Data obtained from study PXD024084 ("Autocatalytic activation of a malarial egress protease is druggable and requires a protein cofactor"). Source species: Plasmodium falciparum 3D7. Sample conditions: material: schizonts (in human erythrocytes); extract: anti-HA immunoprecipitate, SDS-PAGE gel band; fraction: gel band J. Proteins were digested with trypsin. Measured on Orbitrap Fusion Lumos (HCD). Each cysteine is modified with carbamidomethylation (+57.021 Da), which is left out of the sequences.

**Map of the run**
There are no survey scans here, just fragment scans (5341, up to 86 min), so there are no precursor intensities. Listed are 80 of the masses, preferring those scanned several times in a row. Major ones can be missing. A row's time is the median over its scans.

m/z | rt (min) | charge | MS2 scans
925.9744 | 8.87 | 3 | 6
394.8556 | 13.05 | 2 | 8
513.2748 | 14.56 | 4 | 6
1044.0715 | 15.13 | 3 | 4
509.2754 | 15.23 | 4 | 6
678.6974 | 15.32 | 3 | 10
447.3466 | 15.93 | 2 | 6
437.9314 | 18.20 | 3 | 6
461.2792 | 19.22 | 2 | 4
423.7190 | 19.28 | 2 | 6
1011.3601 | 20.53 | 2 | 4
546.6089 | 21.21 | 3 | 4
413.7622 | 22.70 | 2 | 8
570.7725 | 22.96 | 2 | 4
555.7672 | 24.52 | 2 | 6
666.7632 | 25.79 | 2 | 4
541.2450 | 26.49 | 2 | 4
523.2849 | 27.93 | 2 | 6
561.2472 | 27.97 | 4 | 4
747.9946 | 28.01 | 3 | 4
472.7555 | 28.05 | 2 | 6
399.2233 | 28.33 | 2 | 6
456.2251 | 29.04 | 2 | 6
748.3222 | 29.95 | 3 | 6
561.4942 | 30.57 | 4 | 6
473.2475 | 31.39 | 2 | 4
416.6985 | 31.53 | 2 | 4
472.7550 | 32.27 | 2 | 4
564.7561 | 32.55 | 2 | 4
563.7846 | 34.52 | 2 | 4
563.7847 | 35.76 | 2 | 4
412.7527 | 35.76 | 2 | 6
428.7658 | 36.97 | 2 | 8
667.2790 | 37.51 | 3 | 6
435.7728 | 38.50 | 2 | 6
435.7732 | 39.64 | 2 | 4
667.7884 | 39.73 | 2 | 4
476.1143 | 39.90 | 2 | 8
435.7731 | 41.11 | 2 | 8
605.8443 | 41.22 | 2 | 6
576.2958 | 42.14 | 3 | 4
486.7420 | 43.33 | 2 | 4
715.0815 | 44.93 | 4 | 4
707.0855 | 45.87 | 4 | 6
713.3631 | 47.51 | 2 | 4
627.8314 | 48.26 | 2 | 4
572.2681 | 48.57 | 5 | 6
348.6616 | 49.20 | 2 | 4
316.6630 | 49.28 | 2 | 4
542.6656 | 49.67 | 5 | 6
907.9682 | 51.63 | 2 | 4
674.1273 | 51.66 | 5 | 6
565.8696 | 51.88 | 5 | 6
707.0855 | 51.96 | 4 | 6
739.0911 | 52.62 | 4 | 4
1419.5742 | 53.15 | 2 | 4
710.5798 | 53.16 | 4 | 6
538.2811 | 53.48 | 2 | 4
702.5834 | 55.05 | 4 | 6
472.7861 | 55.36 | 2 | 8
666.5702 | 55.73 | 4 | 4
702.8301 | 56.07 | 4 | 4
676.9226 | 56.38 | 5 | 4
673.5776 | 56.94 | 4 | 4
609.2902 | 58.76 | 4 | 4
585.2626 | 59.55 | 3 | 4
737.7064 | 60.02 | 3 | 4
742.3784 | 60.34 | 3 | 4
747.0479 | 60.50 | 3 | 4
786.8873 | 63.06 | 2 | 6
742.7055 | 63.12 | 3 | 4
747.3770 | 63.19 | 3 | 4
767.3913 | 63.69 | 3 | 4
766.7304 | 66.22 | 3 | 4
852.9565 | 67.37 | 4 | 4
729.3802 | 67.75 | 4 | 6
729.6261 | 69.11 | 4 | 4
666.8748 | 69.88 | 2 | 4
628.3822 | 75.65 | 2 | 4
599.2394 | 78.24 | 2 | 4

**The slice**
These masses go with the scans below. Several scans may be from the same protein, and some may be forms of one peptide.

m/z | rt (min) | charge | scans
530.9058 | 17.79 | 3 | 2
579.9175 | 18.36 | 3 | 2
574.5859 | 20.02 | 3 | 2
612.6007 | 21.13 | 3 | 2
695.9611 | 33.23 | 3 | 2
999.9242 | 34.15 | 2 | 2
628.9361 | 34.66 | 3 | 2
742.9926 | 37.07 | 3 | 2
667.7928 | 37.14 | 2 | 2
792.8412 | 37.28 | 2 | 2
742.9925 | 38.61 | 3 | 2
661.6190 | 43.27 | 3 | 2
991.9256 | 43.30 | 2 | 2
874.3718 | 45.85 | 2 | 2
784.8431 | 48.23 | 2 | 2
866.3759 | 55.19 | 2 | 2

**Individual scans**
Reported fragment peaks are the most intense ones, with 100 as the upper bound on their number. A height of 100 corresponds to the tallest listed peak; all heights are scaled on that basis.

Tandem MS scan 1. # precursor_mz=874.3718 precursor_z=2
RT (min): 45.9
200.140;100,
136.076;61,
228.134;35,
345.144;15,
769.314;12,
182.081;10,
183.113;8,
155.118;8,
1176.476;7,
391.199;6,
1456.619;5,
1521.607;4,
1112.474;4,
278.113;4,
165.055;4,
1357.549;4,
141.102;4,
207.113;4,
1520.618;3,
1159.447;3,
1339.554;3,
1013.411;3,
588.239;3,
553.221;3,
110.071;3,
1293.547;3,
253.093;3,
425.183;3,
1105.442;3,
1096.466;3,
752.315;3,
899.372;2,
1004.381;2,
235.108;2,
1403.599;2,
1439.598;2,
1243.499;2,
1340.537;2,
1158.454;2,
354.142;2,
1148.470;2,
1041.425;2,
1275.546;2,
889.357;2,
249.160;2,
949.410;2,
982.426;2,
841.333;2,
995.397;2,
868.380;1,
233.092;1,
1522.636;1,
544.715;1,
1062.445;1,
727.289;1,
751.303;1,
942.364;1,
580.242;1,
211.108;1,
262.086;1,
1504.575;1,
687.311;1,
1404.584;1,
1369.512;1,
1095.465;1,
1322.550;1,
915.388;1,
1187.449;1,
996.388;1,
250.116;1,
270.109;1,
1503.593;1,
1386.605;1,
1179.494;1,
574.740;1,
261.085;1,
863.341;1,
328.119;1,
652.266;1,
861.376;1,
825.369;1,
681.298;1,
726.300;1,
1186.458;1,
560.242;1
Match: NIYNM[Oxidation]NNVHDTAYY
Confidence: 99%
From: Merozoite surface protein MSA180 (PF3D7_1014100, Q8IJQ4)
Assigned peaks: 110.071 immonium H, 136.076 immonium Y, 182.081 y1, 200.140 a2, 207.113 internal AY-CO, 211.108 b2-NH3, 228.134 b2, 235.108 internal AY, 250.116 internal YN-CO, 253.093 internal HD, 262.086 internal NM[Oxidation], 278.113 internal YN, 345.144 y2, 354.142 internal HDT, 391.199 b3, 652.266 b5, 751.303 y6-H2O, 769.314 y6, 863.341 b7-NH3, 868.380 y7, 982.426 y8, 1096.466 y9, 1243.499 y10, 1293.547 y11-CH4SO, 1339.554 y11-H2O, 1340.537 y11-NH3, 1357.549 y11, 1403.599 b12, 1456.619 y12-CH4SO, 1503.593 y12-NH3, 1520.618 y12

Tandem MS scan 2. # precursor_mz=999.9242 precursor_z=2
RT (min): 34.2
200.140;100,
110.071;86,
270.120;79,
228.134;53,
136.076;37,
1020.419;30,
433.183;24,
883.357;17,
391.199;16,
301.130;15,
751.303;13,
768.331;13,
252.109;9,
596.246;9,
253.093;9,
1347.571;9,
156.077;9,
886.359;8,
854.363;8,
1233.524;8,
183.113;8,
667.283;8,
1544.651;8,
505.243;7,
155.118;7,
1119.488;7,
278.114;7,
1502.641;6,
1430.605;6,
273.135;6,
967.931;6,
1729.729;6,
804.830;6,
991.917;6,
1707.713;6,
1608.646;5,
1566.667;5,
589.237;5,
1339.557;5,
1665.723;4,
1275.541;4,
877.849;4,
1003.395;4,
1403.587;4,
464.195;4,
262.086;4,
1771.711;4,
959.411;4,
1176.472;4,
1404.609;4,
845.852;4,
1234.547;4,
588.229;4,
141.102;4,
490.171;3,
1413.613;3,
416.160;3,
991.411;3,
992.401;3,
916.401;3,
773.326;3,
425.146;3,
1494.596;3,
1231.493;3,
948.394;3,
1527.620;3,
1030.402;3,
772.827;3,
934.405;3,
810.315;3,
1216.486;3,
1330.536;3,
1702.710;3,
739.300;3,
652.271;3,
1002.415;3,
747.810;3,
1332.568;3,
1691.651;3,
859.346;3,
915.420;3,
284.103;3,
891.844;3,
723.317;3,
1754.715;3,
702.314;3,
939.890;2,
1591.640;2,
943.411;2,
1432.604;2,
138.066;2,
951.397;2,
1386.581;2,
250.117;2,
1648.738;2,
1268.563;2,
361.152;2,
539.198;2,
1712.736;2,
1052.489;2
Compared with scan 1, this peptide measures about 251.10 Da heavier. Shared peaks include that scan's b2, b3, b5 and b12. Moved by the same mass: scan 1's y1 to 433.183 (y3 here), y2 to 596.246 (y4 here), y6 to 1020.419 (y8 here), y7 to 1119.488 (y9 here), y8 to 1233.524 (y10 here).
Match: NIYNM[Oxidation]NNVHDTAYYHN
Confidence: 99%
From: Merozoite surface protein MSA180 (PF3D7_1014100, Q8IJQ4)
Assigned peaks: 110.071 immonium H, 136.076 immonium Y, 200.140 a2, 228.134 b2, 250.117 internal YN-CO, 252.109 y2-H2O, 253.093 y2-NH3, 262.086 internal NM[Oxidation], 270.120 y2, 273.135 internal YH-CO, 278.114 internal YN, 301.130 internal YH, 391.199 b3, 416.160 y3-NH3, 425.146 internal YNM[Oxidation], 433.183 y3, 464.195 internal YYH, 490.171 internal NM[Oxidation]NN, 505.243 b4, 596.246 y4, 652.271 b5, 667.283 y5, 739.300 y12-NH3 2+, 747.810 y12 2+, 751.303 y6-NH3, 768.331 y6, 772.827 y13-CH4SO 2+, 773.326 y13-CH4SO 2+ isotope, 804.830 y13 2+, 854.363 y14-CH4SO 2+, 877.849 y14-NH3 2+, 883.357 y7, 886.359 y14 2+, 967.931 prec-CH4SO 2+, 991.411 prec-NH3 2+, 991.917 prec-NH3 2+ isotope, 1002.415 y8-H2O, 1003.395 y8-NH3, 1020.419 y8, 1052.489 b9-CH4SO, 1119.488 y9, 1233.524 y10, 1268.563 b11-CH4SO, 1330.536 y11-NH3, 1332.568 b11, 1347.571 y11, 1386.581 b12-NH3, 1403.587 b12, 1430.605 y12-CH4SO, 1494.596 y12, 1544.651 y13-CH4SO, 1566.667 b13, 1591.640 y13-NH3, 1608.646 y13, 1665.723 b14-CH4SO, 1707.713 y14-CH4SO, 1729.729 b14, 1771.711 y14

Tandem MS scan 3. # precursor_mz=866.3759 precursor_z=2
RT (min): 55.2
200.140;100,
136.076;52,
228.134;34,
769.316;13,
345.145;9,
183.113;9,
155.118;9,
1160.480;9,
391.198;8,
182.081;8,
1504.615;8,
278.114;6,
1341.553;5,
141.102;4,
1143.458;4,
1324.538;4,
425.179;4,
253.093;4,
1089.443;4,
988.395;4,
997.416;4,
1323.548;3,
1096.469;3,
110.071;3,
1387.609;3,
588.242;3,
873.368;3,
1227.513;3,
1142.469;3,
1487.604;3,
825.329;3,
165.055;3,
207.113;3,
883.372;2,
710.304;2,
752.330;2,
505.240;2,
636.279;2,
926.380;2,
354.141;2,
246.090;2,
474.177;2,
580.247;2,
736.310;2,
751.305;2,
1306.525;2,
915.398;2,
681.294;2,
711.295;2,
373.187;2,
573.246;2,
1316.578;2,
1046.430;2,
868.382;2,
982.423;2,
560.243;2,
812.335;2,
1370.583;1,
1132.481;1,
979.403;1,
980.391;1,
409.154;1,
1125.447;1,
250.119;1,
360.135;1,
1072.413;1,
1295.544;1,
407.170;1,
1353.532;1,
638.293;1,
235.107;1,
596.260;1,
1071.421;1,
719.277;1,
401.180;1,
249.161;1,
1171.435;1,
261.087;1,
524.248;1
Compared with scan 1, the neutral mass is about 15.99 Da lighter. Shared peaks include that scan's b2, b3, y1, y2, y6, y7, y8 and y9. Moved by the same mass: scan 1's b5 to 636.279, b12 to 1387.609, y10 to 1227.513, y11 to 1341.553, y12 to 1504.615.
Match: NIYNMNNVHDTAYY
Confidence: 99%
From: Merozoite surface protein MSA180 (PF3D7_1014100, Q8IJQ4)
Assigned peaks: 110.071 immonium H, 136.076 immonium Y, 182.081 y1, 200.140 a2, 207.113 internal AY-CO, 228.134 b2, 235.107 internal AY, 246.090 internal NM, 250.119 internal YN-CO, 253.093 internal HD, 278.114 internal YN, 345.145 y2, 354.141 internal HDT, 360.135 internal NMN, 373.187 b3-H2O, 391.198 b3, 409.154 internal YNM, 425.179 internal HDTA, 474.177 internal NMNN, 505.240 b4, 636.279 b5, 751.305 y6-H2O, 769.316 y6, 868.382 y7, 982.423 y8, 1096.469 y9, 1227.513 y10, 1316.578 b11, 1323.548 y11-H2O, 1324.538 y11-NH3, 1341.553 y11, 1370.583 b12-NH3, 1387.609 b12, 1487.604 y12-NH3, 1504.615 y12

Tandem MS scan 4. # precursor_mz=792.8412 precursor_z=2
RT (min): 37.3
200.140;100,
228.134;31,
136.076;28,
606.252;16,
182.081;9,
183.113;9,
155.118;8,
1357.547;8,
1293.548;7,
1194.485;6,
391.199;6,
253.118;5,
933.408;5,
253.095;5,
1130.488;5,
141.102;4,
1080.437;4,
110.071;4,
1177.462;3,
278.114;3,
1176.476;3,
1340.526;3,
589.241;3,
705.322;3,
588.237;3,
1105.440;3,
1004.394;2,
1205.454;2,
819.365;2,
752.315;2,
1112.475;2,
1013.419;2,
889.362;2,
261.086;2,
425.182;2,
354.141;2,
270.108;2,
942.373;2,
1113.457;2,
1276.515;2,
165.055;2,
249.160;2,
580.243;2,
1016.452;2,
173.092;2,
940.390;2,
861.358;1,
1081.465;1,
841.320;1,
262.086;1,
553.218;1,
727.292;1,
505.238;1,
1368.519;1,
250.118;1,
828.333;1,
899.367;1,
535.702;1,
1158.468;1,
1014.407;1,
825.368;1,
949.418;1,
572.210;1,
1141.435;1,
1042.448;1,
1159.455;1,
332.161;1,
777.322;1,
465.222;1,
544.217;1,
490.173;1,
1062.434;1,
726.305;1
Relative to scan 1, the neutral mass is about 163.06 Da lighter. The peaks in common include that scan's b2, b3 and y1. Moved by the same mass: scan 1's y6 to 606.252 (y5 here), y7 to 705.322 (y6 here), y8 to 819.365 (y7 here), y9 to 933.408 (y8 here), y10 to 1080.437 (y9 here).
Match: NIYNM[Oxidation]NNVHDTAY
Confidence: 99%
From: Merozoite surface protein MSA180 (PF3D7_1014100, Q8IJQ4)
Assigned peaks: 110.071 immonium H, 136.076 immonium Y, 173.092 internal TA, 182.081 y1, 200.140 a2, 228.134 b2, 250.118 internal YN-CO, 253.095 internal HD, 253.118 y2, 262.086 internal NM[Oxidation], 278.114 internal YN, 354.141 internal HDT, 391.199 b3, 465.222 internal NNVH, 490.173 internal NM[Oxidation]NN, 505.238 b4, 588.237 y5-H2O, 606.252 y5, 705.322 y6, 819.365 y7, 933.408 y8, 1062.434 y9-H2O, 1080.437 y9, 1130.488 y10-CH4SO, 1176.476 y10-H2O, 1177.462 y10-NH3, 1194.485 y10, 1293.548 y11-CH4SO, 1340.526 y11-NH3, 1357.547 y11

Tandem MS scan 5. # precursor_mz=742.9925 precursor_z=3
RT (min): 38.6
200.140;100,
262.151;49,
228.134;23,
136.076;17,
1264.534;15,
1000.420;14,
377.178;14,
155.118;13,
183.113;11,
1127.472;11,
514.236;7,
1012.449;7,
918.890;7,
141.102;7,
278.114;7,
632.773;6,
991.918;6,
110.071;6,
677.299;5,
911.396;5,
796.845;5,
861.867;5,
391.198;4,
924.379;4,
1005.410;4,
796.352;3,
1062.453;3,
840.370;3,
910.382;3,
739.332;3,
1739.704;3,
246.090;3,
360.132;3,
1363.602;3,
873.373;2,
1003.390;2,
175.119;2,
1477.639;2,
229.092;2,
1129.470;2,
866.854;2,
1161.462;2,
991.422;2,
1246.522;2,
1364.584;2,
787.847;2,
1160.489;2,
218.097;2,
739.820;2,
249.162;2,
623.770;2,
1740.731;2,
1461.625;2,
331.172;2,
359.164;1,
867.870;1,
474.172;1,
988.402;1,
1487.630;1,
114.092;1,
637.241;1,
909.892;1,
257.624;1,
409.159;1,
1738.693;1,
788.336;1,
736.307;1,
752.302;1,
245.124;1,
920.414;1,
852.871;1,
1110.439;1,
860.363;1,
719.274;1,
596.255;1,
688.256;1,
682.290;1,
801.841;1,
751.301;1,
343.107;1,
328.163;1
Relative to scan 3, the neutral mass is about 495.22 Da heavier. Shared peaks include that scan's b2 and b3. Shifted by that mass: that scan's y1 to 677.299 (y5 here), y2 to 840.370 (y6 here), y6 to 1264.534 (y10 here), y7 to 1363.602 (y11 here), y8 to 1477.639 (y12 here).
Match: NIYNMNNVHDTAYYHN[Deamidated]SR
Confidence: 99%
From: Merozoite surface protein MSA180 (PF3D7_1014100, Q8IJQ4)
Assigned peaks: 110.071 immonium H, 136.076 immonium Y, 175.119 y1, 200.140 a2, 218.097 internal NM-CO, 228.134 b2, 229.092 internal NN, 245.124 y2-NH3, 246.090 internal NM, 257.624 y4 2+, 262.151 y2, 278.114 internal YN, 328.163 internal NNV, 359.164 y3-H2O, 360.132 internal NMN, 377.178 y3, 391.198 b3, 514.236 y4, 623.770 y10-H2O 2+, 632.773 y10 2+, 677.299 y5, 739.332 y12 2+, 796.352 y13 2+, 840.370 y6, 852.871 y14-H2O 2+, 861.867 y14 2+, 909.892 y15-H2O 2+, 910.382 y15-NH3 2+, 911.396 y7, 918.890 y15 2+, 991.422 y16-H2O 2+, 991.918 y16-NH3 2+, 1000.420 y16 2+, 1012.449 y8, 1110.439 y9-NH3, 1127.472 y9, 1246.522 y10-H2O, 1264.534 y10, 1363.602 y11, 1477.639 y12

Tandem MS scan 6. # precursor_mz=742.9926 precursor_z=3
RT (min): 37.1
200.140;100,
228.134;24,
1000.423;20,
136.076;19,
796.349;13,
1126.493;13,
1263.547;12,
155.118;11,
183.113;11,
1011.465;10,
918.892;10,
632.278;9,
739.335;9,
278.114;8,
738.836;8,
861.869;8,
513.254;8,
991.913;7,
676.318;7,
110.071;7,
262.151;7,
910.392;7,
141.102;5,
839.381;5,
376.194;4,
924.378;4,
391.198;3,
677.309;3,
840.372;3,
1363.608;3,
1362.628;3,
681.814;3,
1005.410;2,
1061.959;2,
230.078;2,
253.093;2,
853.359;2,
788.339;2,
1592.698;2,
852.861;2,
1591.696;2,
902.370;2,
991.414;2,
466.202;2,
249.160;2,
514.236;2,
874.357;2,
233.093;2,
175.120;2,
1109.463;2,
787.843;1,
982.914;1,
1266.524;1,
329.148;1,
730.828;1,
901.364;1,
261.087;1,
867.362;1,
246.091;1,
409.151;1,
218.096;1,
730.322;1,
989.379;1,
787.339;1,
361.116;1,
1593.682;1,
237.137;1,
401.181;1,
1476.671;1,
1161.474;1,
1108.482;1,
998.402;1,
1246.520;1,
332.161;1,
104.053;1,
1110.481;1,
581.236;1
The same precursor as scan 5, but 2 min earlier. A modification may sit on another residue here, which would move the fragments between the two sites. Recurring here: scan 5's b2, b3, y1, y2, y13 2+, y14 2+, y15 2+ and y16 2+.
Match: NIYNMN[Deamidated]NVHDTAYYHNSR
Confidence: 95%
Could also be: NIYNMNN[Deamidated]VHDTAYYHNSR, 5%
Same sequence; the site is what is uncertain.
From: Merozoite surface protein MSA180 (PF3D7_1014100, Q8IJQ4)
Assigned peaks, assuming the first: 104.053 immonium M, 110.071 immonium H, 136.076 immonium Y, 175.120 y1, 200.140 a2, 218.096 internal NM-CO, 228.134 b2, 230.078 internal N[Deamidated]N, 237.137 internal VH, 246.091 internal NM, 253.093 internal HD, 262.151 y2, 278.114 internal YN, 329.148 internal N[Deamidated]NV, 361.116 internal NMN[Deamidated], 376.194 y3, 391.198 b3, 466.202 internal N[Deamidated]NVH, 513.254 y4, 632.278 y10 2+, 676.318 y5, 681.814 y11 2+, 730.322 y12-NH3 2+, 730.828 y12-NH3 2+ isotope, 738.836 y12 2+, 739.335 y12 2+ isotope, 787.339 y13-H2O 2+, 787.843 y13-NH3 2+, 788.339 y13-NH3 2+ isotope, 796.349 y13 2+, 839.381 y6, 852.861 y14-H2O 2+, 853.359 y14-NH3 2+, 861.869 y14 2+, 918.892 y15 2+, 991.414 y16-H2O 2+, 991.913 y16-NH3 2+, 1000.423 y16 2+, 1011.465 y8, 1108.482 y9-H2O, 1109.463 y9-NH3, 1126.493 y9, 1246.520 y10-NH3, 1263.547 y10, 1362.628 y11, 1476.671 y12, 1591.696 y13, 1592.698 y13 isotope

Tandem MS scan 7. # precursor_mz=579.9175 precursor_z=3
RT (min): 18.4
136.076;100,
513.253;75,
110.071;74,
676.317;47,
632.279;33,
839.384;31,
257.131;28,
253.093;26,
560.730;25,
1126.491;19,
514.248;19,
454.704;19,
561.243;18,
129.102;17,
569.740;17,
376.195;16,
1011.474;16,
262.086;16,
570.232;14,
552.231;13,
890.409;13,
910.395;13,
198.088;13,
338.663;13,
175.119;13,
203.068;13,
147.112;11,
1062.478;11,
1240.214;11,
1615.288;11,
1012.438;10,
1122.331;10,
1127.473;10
Against scan 6, this peptide measures about 489.23 Da lighter. Shared peaks include scan 6's y1, y3, y4, y5, y6, y8, y9 and y10 2+.
Match: M[Oxidation]NNVHDTAYYHNSR
Confidence: 99%
From: Merozoite surface protein MSA180 (PF3D7_1014100, Q8IJQ4)
Assigned peaks: 110.071 immonium H, 136.076 immonium Y, 175.119 y1, 198.088 b2-CH4SO, 253.093 internal HD, 257.131 y4 2+, 262.086 b2, 338.663 y5 2+, 376.195 y3, 513.253 y4, 632.279 y10 2+, 676.317 y5, 839.384 y6, 1011.474 y8, 1126.491 y9

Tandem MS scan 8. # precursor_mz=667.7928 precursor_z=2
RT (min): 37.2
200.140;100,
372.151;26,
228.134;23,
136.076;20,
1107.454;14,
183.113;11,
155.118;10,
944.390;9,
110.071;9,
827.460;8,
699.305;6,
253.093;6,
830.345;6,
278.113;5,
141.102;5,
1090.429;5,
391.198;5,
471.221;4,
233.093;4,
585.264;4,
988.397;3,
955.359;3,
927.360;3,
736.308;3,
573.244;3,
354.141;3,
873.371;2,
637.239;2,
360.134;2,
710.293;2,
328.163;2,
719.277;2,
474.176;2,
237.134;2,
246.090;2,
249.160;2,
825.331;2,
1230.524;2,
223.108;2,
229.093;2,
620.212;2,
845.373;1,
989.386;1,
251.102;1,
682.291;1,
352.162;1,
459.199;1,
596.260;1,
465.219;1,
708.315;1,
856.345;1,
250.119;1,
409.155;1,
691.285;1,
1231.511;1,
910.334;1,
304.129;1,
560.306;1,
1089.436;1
Against scan 3, this peptide measures about 397.17 Da lighter. The peaks in common include that scan's b2 and b3. Shifted by that mass: scan 3's y6 to 372.151 (y3 here), y7 to 471.221 (y4 here), y8 to 585.264 (y5 here), y9 to 699.305 (y6 here), y10 to 830.345 (y7 here).
Match: NIYNMNNVHDT
Confidence: 99%
From: Merozoite surface protein MSA180 (PF3D7_1014100, Q8IJQ4)
Assigned peaks: 110.071 immonium H, 136.076 immonium Y, 200.140 a2, 228.134 b2, 229.093 internal NN, 237.134 internal VH, 246.090 internal NM, 250.119 internal YN-CO, 253.093 internal HD, 278.113 internal YN, 328.163 internal NNV, 352.162 internal VHD, 354.141 y3-H2O, 360.134 internal NMN, 372.151 y3, 391.198 b3, 409.155 internal YNM, 459.199 internal MNNV, 465.219 internal NNVH, 471.221 y4, 474.176 internal NMNN, 585.264 y5, 699.305 y6, 830.345 y7, 927.360 y8-NH3, 944.390 y8, 1089.436 y9-H2O, 1090.429 y9-NH3, 1107.454 y9

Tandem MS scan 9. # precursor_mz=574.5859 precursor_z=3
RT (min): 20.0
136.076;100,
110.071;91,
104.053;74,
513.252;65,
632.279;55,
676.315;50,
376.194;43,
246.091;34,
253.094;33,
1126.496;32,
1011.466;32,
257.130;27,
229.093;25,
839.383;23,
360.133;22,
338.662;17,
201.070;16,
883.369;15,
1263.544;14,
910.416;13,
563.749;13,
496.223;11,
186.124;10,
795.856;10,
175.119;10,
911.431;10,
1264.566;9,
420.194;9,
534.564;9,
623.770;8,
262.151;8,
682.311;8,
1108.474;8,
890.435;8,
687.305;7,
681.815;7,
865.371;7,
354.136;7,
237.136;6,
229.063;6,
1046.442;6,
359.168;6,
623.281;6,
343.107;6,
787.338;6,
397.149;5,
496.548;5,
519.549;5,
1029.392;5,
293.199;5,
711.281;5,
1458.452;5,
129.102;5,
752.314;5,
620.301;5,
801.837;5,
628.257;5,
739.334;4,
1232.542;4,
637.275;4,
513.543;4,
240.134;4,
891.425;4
Against scan 7, this peptide measures about 15.99 Da lighter. Shared peaks include scan 7's y4, y4 2+, y5, y5 2+, y6, y8, y9 and y10 2+. Moved by the same mass: scan 7's b2 to 246.091.
Match: MNNVHDTAYYHNSR
Confidence: 99%
From: Merozoite surface protein MSA180 (PF3D7_1014100, Q8IJQ4)
Assigned peaks: 104.053 immonium M, 110.071 immonium H, 136.076 immonium Y, 175.119 y1, 229.063 b2-NH3, 229.093 internal NN, 237.136 internal VH, 246.091 b2, 253.094 internal HD, 257.130 y4 2+, 262.151 y2, 338.662 y5 2+, 343.107 b3-NH3, 359.168 y3-NH3, 360.133 b3, 376.194 y3, 420.194 y6 2+, 496.223 y4-NH3, 513.252 y4, 563.749 y9 2+, 623.770 y10-NH3 2+, 632.279 y10 2+, 676.315 y5, 681.815 y11 2+, 682.311 y11 2+ isotope, 711.281 b6, 787.338 y13-NH3 2+, 795.856 y13 2+, 839.383 y6, 883.369 b8, 910.416 y7, 1011.466 y8, 1046.442 b9, 1108.474 y9-H2O, 1126.496 y9, 1263.544 y10

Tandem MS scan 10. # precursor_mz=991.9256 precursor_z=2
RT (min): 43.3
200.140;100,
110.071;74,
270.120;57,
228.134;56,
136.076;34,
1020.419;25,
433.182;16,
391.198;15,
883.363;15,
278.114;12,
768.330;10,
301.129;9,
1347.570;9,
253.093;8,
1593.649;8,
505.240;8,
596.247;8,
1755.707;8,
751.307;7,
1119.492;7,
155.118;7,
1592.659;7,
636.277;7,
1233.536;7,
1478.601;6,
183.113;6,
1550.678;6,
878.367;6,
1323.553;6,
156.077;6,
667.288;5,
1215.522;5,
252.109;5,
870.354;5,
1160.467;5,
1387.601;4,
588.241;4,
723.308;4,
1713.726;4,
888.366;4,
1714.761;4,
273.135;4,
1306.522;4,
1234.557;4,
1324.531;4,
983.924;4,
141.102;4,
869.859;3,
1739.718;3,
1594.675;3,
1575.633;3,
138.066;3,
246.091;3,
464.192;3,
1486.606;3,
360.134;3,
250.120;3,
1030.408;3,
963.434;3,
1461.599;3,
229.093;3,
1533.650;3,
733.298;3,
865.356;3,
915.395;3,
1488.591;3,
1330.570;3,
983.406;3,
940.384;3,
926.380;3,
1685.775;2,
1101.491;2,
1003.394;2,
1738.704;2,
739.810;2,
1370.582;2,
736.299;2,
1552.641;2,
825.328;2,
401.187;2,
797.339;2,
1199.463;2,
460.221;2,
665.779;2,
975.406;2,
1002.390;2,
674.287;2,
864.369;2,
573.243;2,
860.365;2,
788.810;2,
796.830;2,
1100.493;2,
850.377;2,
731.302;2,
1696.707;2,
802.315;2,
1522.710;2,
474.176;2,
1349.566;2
Compared with scan 2, the neutral mass is about 16.00 Da lighter. Recurring here: that scan's y4, y5, y6, y7, y8, y9, y10 and y11. Moved by the same mass: that scan's b5 to 636.277, b12 to 1387.601, b13 to 1550.678, b14 to 1713.726, y12 to 1478.601.
Match: NIYNMNNVHDTAYYHN
Confidence: 99%
From: Merozoite surface protein MSA180 (PF3D7_1014100, Q8IJQ4)
Assigned peaks: 110.071 immonium H, 136.076 immonium Y, 200.140 a2, 228.134 b2, 229.093 internal NN, 246.091 internal NM, 250.120 internal YN-CO, 252.109 y2-H2O, 253.093 y2-NH3, 270.120 y2, 273.135 internal YH-CO, 278.114 internal YN, 301.129 internal YH, 360.134 internal NMN, 391.198 b3, 433.182 y3, 464.192 internal YYH, 474.176 internal NMNN, 505.240 b4, 596.247 y4, 636.277 b5, 665.779 y11-NH3 2+, 667.288 y5, 674.287 y11 2+, 731.302 y12-NH3 2+, 733.298 b6-NH3, 739.810 y12 2+, 751.307 y6-NH3, 768.330 y6, 796.830 y13 2+, 864.369 b7, 865.356 y7-H2O, 869.859 y14-NH3 2+, 870.354 y14-NH3 2+ isotope, 878.367 y14 2+, 883.363 y7, 926.380 y15-NH3 2+, 963.434 b8, 983.406 prec-NH3 2+, 1003.394 y8-NH3, 1020.419 y8, 1100.493 b9, 1101.491 b9 isotope, 1119.492 y9, 1215.522 b10, 1233.536 y10, 1347.570 y11, 1370.582 b12-NH3, 1387.601 b12, 1461.599 y12-NH3, 1478.601 y12, 1533.650 b13-NH3, 1550.678 b13, 1575.633 y13-NH3, 1592.659 y13, 1593.649 y13 isotope, 1696.707 b14-NH3, 1713.726 b14, 1738.704 y14-NH3, 1739.718 y14-NH3 isotope, 1755.707 y14

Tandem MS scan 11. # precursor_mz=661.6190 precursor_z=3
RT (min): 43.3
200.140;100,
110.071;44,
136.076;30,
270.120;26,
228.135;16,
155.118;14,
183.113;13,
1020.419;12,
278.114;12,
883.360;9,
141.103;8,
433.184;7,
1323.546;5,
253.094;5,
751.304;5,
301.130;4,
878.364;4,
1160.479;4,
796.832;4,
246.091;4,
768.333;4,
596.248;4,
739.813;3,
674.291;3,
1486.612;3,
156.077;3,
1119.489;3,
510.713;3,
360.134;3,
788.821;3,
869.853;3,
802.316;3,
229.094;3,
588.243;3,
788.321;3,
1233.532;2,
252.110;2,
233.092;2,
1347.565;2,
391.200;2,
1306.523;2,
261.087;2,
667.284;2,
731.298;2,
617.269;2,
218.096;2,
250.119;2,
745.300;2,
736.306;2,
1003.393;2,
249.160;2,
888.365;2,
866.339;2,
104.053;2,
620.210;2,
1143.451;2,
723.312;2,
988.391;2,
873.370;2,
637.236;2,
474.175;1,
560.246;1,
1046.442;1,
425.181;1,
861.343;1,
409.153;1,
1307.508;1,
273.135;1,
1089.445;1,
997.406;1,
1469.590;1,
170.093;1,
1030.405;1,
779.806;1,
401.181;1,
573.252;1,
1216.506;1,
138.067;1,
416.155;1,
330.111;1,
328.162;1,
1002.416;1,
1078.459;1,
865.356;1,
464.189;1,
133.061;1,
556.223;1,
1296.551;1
Same neutral mass as scan 10, in a different charge state and at about the same time. Shared peaks include that scan's y8, y9, y10, y11, y11 2+, y12 2+, y13 2+ and y14 2+.
Match: NIYNMNNVHDTAYYHN
Confidence: 99%
From: Merozoite surface protein MSA180 (PF3D7_1014100, Q8IJQ4)
Assigned peaks: 104.053 immonium M, 110.071 immonium H, 133.061 y1, 136.076 immonium Y, 200.140 a2, 218.096 internal NM-CO, 228.135 b2, 229.094 internal NN, 246.091 internal NM, 250.119 internal YN-CO, 252.110 y2-H2O, 253.094 y2-NH3, 270.120 y2, 273.135 internal YH-CO, 278.114 internal YN, 301.130 internal YH, 328.162 internal NNV, 360.134 internal NMN, 391.200 b3, 409.153 internal YNM, 416.155 y3-NH3, 425.181 internal HDTA, 433.184 y3, 474.175 internal NMNN, 510.713 y8 2+, 560.246 y9 2+, 596.248 y4, 617.269 y10 2+, 667.284 y5, 674.291 y11 2+, 731.298 y12-NH3 2+, 739.813 y12 2+, 751.304 y6-NH3, 768.333 y6, 788.321 y13-NH3 2+, 788.821 y13-NH3 2+ isotope, 796.832 y13 2+, 865.356 y7-H2O, 866.339 y7-NH3, 869.853 y14-NH3 2+, 878.364 y14 2+, 883.360 y7, 1002.416 y8-H2O, 1003.393 y8-NH3, 1020.419 y8, 1119.489 y9, 1216.506 y10-NH3, 1233.532 y10, 1347.565 y11

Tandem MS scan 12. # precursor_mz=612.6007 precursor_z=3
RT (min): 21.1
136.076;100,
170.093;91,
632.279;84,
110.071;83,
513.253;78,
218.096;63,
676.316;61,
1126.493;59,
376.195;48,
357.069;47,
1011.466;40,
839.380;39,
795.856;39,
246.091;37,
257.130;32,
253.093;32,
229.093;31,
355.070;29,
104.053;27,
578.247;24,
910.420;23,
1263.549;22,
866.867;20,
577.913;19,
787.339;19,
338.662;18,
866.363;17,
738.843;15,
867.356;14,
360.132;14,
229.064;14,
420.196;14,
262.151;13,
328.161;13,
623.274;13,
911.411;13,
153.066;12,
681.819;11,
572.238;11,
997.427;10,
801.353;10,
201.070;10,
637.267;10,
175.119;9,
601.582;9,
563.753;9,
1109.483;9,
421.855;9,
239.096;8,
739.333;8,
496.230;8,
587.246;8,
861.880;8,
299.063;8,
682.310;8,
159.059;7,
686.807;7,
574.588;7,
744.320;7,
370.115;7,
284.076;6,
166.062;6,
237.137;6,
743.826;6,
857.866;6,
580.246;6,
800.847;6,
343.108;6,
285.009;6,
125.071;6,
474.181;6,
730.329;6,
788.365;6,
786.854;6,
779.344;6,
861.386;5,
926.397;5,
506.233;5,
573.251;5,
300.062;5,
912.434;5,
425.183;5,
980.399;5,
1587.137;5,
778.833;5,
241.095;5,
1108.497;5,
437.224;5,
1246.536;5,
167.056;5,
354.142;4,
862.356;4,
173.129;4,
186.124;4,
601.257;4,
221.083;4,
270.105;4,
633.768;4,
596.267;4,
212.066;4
Against scan 9, the neutral mass is about 114.04 Da heavier. The peaks in common include that scan's y7, y8, y9, y9 2+, y10, y10 2+, y11 2+ and y13 2+. Shifted by that mass: that scan's b2 to 360.132 (b3 here), b3 to 474.181 (b4 here), b8 to 997.427 (b9 here).
Match: NMNNVHDTAYYHNSR
Confidence: 99%
From: Merozoite surface protein MSA180 (PF3D7_1014100, Q8IJQ4)
Assigned peaks: 104.053 immonium M, 110.071 immonium H, 136.076 immonium Y, 175.119 y1, 218.096 a2, 229.064 b2-NH3, 229.093 internal NN, 237.137 internal VH, 246.091 b2, 253.093 internal HD, 257.130 y4 2+, 262.151 y2, 328.161 internal NNV, 338.662 y5 2+, 343.108 b3-NH3, 354.142 internal HDT, 360.132 b3, 376.195 y3, 420.196 y6 2+, 474.181 b4, 496.230 y4-NH3, 506.233 y8 2+, 513.253 y4, 563.753 y9 2+, 572.238 b10-NH3 2+, 573.251 b5, 574.588 y14 3+, 623.274 y10-H2O 2+, 632.279 y10 2+, 676.316 y5, 681.819 y11 2+, 730.329 y12-NH3 2+, 738.843 y12 2+, 778.833 b13-H2O 2+, 786.854 y13-H2O 2+, 787.339 y13-NH3 2+, 795.856 y13 2+, 839.380 y6, 861.386 y14 2+, 910.420 y7, 980.399 b9-NH3, 997.427 b9, 1011.466 y8, 1108.497 y9-H2O, 1109.483 y9-NH3, 1126.493 y9, 1246.536 y10-NH3, 1263.549 y10

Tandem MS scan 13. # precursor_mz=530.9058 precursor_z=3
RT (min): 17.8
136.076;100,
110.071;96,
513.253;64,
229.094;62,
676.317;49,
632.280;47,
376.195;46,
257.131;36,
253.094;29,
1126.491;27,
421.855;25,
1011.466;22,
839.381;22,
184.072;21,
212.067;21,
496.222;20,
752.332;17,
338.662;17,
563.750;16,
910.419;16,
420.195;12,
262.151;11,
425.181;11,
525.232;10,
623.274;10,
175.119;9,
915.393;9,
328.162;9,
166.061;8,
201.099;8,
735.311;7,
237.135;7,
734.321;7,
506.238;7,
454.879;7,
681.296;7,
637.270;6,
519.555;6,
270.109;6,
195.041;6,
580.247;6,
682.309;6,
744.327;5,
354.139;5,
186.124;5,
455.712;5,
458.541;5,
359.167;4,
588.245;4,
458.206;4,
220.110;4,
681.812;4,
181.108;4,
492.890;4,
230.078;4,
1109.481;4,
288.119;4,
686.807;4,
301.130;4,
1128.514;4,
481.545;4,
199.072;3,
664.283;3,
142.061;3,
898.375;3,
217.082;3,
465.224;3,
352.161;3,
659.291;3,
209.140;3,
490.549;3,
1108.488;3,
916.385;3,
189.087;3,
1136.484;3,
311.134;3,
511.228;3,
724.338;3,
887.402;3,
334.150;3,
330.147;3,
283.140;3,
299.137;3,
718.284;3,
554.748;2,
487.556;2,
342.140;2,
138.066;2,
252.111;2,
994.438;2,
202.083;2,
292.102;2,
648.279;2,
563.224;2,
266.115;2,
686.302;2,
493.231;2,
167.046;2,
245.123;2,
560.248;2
Compared with scan 9, the neutral mass is about 131.04 Da lighter. The peaks in common include scan 9's y6, y6 2+, y7, y8, y9, y9 2+, y10 2+ and y11 2+. Moved by the same mass: that scan's b3 to 229.094 (b2 here), b6 to 580.247 (b5 here), b8 to 752.332 (b7 here), b9 to 915.393 (b8 here).
Match: NNVHDTAYYHNSR
Confidence: 99%
From: Merozoite surface protein MSA180 (PF3D7_1014100, Q8IJQ4)
Assigned peaks: 110.071 immonium H, 136.076 immonium Y, 175.119 y1, 184.072 internal NS-H2O, 189.087 internal DT-CO, 199.072 internal DT-H2O, 201.099 a2, 202.083 internal NS, 209.140 internal VH-CO, 212.067 b2-NH3, 217.082 internal DT, 229.094 b2, 237.135 internal VH, 245.123 y2-NH3, 252.111 internal HN, 253.094 internal HD, 257.131 y4 2+, 262.151 y2, 270.109 internal DTA-H2O, 288.119 internal DTA, 301.130 internal YH, 311.134 b3-NH3, 328.162 b3, 330.147 y5-NH3 2+, 338.662 y5 2+, 352.161 internal VHD, 354.139 internal HDT, 359.167 y3-NH3, 376.195 y3, 420.195 y6 2+, 421.855 y10 3+, 425.181 internal HDTA, 454.879 y11 3+, 455.712 y7 2+, 458.206 b8 2+, 465.224 b4, 492.890 y12 3+, 496.222 y4-NH3, 506.238 y8 2+, 513.253 y4, 525.232 prec-NH3 3+, 554.748 y9-H2O 2+, 563.224 b5-NH3, 563.750 y9 2+, 580.247 b5, 623.274 y10-H2O 2+, 632.280 y10 2+, 659.291 y5-NH3, 676.317 y5, 681.296 b6, 681.812 y11 2+, 682.309 y11 2+ isotope, 724.338 a7, 734.321 b7-H2O, 735.311 b7-NH3, 752.332 b7, 839.381 y6, 887.402 a8, 898.375 b8-NH3, 910.419 y7, 915.393 b8, 994.438 y8-NH3, 1011.466 y8, 1108.488 y9-H2O, 1126.491 y9

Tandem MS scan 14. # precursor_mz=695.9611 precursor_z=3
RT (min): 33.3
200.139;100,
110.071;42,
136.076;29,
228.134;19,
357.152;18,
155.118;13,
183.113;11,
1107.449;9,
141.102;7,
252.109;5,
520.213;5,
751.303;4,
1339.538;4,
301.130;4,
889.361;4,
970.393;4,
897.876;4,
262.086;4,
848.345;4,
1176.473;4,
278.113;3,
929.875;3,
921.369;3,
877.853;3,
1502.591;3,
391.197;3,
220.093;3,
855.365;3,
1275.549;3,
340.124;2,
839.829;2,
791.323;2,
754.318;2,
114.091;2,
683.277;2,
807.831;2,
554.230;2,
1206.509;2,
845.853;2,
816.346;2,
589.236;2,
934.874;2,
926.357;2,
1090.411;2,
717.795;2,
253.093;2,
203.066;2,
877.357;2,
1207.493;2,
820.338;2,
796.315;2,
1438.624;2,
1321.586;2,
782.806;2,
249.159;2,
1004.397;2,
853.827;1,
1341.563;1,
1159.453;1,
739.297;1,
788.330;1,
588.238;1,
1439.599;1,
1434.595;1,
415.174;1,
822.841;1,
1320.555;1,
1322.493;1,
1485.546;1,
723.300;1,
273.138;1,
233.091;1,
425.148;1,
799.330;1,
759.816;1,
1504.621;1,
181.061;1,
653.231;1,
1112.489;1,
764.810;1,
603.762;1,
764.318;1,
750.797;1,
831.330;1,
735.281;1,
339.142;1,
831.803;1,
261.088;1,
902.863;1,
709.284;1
Compared with scan 2, this peptide measures about 87.03 Da heavier. Recurring here: that scan's b2 and b3. Moved by the same mass: scan 2's y2 to 357.152 (y3 here), y3 to 520.213 (y4 here), y4 to 683.277 (y5 here), y5 to 754.318 (y6 here), y6 to 855.365 (y7 here).
Match: NIYNM[Oxidation]NNVHDTAYYHNS
Confidence: 99%
From: Merozoite surface protein MSA180 (PF3D7_1014100, Q8IJQ4)
Assigned peaks: 110.071 immonium H, 136.076 immonium Y, 200.139 a2, 203.066 y2-NH3, 220.093 y2, 228.134 b2, 252.109 internal HN, 253.093 internal HD, 262.086 internal NM[Oxidation], 278.113 internal YN, 301.130 internal YH, 339.142 y3-H2O, 340.124 y3-NH3, 357.152 y3, 391.197 b3, 415.174 internal YHN, 425.148 internal YNM[Oxidation], 520.213 y4, 554.230 y9 2+, 603.762 y10 2+, 683.277 y5, 709.284 y12-NH3 2+, 717.795 y12 2+, 754.318 y6, 782.806 y13-NH3 2+, 791.323 y13 2+, 816.346 y14-CH4SO 2+, 839.829 y14-NH3 2+, 848.345 y14 2+, 855.365 y7, 897.876 y15-CH4SO 2+, 921.369 y15-NH3 2+, 929.875 y15 2+, 970.393 y8, 1090.411 y9-NH3, 1107.449 y9, 1206.509 y10, 1320.555 y11, 1434.595 y12

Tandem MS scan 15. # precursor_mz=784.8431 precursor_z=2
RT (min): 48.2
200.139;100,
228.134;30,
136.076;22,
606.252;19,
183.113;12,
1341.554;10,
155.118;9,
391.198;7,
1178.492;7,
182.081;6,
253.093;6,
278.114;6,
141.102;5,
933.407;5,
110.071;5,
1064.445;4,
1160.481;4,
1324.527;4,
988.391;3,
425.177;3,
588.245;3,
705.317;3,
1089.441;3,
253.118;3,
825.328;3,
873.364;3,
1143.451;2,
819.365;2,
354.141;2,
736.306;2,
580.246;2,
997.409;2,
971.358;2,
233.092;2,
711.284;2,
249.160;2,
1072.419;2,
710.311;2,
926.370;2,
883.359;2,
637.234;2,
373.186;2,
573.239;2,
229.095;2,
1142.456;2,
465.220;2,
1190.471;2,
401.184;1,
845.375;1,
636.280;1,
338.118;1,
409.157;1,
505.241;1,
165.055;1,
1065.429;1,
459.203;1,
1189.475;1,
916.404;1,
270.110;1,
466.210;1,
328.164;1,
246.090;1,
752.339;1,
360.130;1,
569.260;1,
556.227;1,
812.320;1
Relative to scan 4, the neutral mass is about 16.00 Da lighter. The peaks in common include scan 4's b3, b4, y1, y2, y5, y6, y7 and y8. Shifted by that mass: scan 4's y9 to 1064.445, y10 to 1178.492, y11 to 1341.554.
Match: NIYNMNNVHDTAY
Confidence: 99%
From: Merozoite surface protein MSA180 (PF3D7_1014100, Q8IJQ4)
Assigned peaks: 110.071 immonium H, 136.076 immonium Y, 182.081 y1, 200.139 a2, 228.134 b2, 229.095 internal NN, 246.090 internal NM, 253.093 internal HD, 253.118 y2, 278.114 internal YN, 328.164 internal NNV, 354.141 internal HDT, 373.186 b3-H2O, 391.198 b3, 401.184 y7-H2O 2+, 409.157 internal YNM, 425.177 internal HDTA, 459.203 internal MNNV, 465.220 internal NNVH, 505.241 b4, 588.245 y5-H2O, 606.252 y5, 636.280 b5, 705.317 y6, 819.365 y7, 933.407 y8, 1064.445 y9, 1160.481 y10-H2O, 1178.492 y10, 1324.527 y11-NH3, 1341.554 y11

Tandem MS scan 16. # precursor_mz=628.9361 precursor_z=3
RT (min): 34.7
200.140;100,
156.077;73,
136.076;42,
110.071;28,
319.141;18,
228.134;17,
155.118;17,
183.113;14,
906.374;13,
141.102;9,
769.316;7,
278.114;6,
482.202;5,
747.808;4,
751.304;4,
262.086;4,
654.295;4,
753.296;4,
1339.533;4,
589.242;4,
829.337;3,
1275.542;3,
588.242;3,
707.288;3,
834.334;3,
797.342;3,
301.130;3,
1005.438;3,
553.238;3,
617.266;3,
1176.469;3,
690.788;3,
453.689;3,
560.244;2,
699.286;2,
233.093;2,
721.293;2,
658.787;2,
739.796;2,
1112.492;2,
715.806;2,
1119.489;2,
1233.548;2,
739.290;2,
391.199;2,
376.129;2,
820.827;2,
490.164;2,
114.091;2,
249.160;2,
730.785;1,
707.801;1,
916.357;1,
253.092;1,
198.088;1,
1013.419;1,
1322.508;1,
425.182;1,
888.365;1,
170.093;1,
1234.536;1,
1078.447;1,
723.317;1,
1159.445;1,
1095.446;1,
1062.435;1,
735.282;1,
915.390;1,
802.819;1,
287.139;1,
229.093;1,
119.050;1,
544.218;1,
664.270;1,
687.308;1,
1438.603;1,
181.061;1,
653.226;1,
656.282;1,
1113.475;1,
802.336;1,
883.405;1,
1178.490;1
Against scan 2, the neutral mass is about 114.05 Da lighter. The peaks in common include that scan's b2 and b3. Moved by the same mass: scan 2's y2 to 156.077 (y1 here), y3 to 319.141 (y2 here), y4 to 482.202 (y3 here), y5 to 553.238 (y4 here), y6 to 654.295 (y5 here).
Match: NIYNM[Oxidation]NNVHDTAYYH
Confidence: 99%
From: Merozoite surface protein MSA180 (PF3D7_1014100, Q8IJQ4)
Assigned peaks: 110.071 immonium H, 136.076 immonium Y, 156.077 y1, 200.140 a2, 228.134 b2, 229.093 internal NN, 253.092 internal HD, 262.086 internal NM[Oxidation], 278.114 internal YN, 301.130 y2-H2O, 319.141 y2, 376.129 internal NM[Oxidation]N, 391.199 b3, 453.689 y7 2+, 482.202 y3, 553.238 y4, 560.244 y9 2+, 617.266 y10 2+, 654.295 y5, 658.787 y11-CH4SO 2+, 690.788 y11 2+, 715.806 y12-CH4SO 2+, 739.290 y12-NH3 2+, 739.796 y12-NH3 2+ isotope, 747.808 y12 2+, 751.304 y6-H2O, 769.316 y6, 797.342 y13-CH4SO 2+, 820.827 y13-NH3 2+, 829.337 y13 2+, 888.365 y7-H2O, 906.374 y7, 1005.438 y8, 1119.489 y9, 1233.548 y10

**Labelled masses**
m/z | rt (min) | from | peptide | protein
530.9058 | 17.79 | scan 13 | NNVHDTAYYHNSR | Merozoite surface protein MSA180 (Q8IJQ4)
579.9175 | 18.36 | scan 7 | M[Oxidation]NNVHDTAYYHNSR | Merozoite surface protein MSA180 (Q8IJQ4)
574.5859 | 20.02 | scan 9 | MNNVHDTAYYHNSR | Merozoite surface protein MSA180 (Q8IJQ4)
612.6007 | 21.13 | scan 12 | NMNNVHDTAYYHNSR | Merozoite surface protein MSA180 (Q8IJQ4)
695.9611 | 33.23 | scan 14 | NIYNM[Oxidation]NNVHDTAYYHNS | Merozoite surface protein MSA180 (Q8IJQ4)
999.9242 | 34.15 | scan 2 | NIYNM[Oxidation]NNVHDTAYYHN | Merozoite surface protein MSA180 (Q8IJQ4)
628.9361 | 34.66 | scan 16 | NIYNM[Oxidation]NNVHDTAYYH | Merozoite surface protein MSA180 (Q8IJQ4)
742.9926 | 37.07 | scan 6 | NIYNMN[Deamidated]NVHDTAYYHNSR (site uncertain) | Merozoite surface protein MSA180 (Q8IJQ4)
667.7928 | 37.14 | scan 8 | NIYNMNNVHDT | Merozoite surface protein MSA180 (Q8IJQ4)
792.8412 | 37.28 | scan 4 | NIYNM[Oxidation]NNVHDTAY | Merozoite surface protein MSA180 (Q8IJQ4)
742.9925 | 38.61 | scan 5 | NIYNMNNVHDTAYYHN[Deamidated]SR | Merozoite surface protein MSA180 (Q8IJQ4)
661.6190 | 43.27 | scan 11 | NIYNMNNVHDTAYYHN | Merozoite surface protein MSA180 (Q8IJQ4)
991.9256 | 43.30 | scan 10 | NIYNMNNVHDTAYYHN | Merozoite surface protein MSA180 (Q8IJQ4)
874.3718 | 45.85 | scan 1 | NIYNM[Oxidation]NNVHDTAYY | Merozoite surface protein MSA180 (Q8IJQ4)
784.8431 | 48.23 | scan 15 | NIYNMNNVHDTAY | Merozoite surface protein MSA180 (Q8IJQ4)
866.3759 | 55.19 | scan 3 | NIYNMNNVHDTAYY | Merozoite surface protein MSA180 (Q8IJQ4)

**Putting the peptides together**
- Scans 1, 2, 3, 4, 5, 6, 7, 8, 9, 10, 11, 12, 13, 14, 15 and 16: 10 peptides of Merozoite surface protein MSA180 (PF3D7_1014100, Q8IJQ4). These scans cover residues 703-720 of its 1455 residues.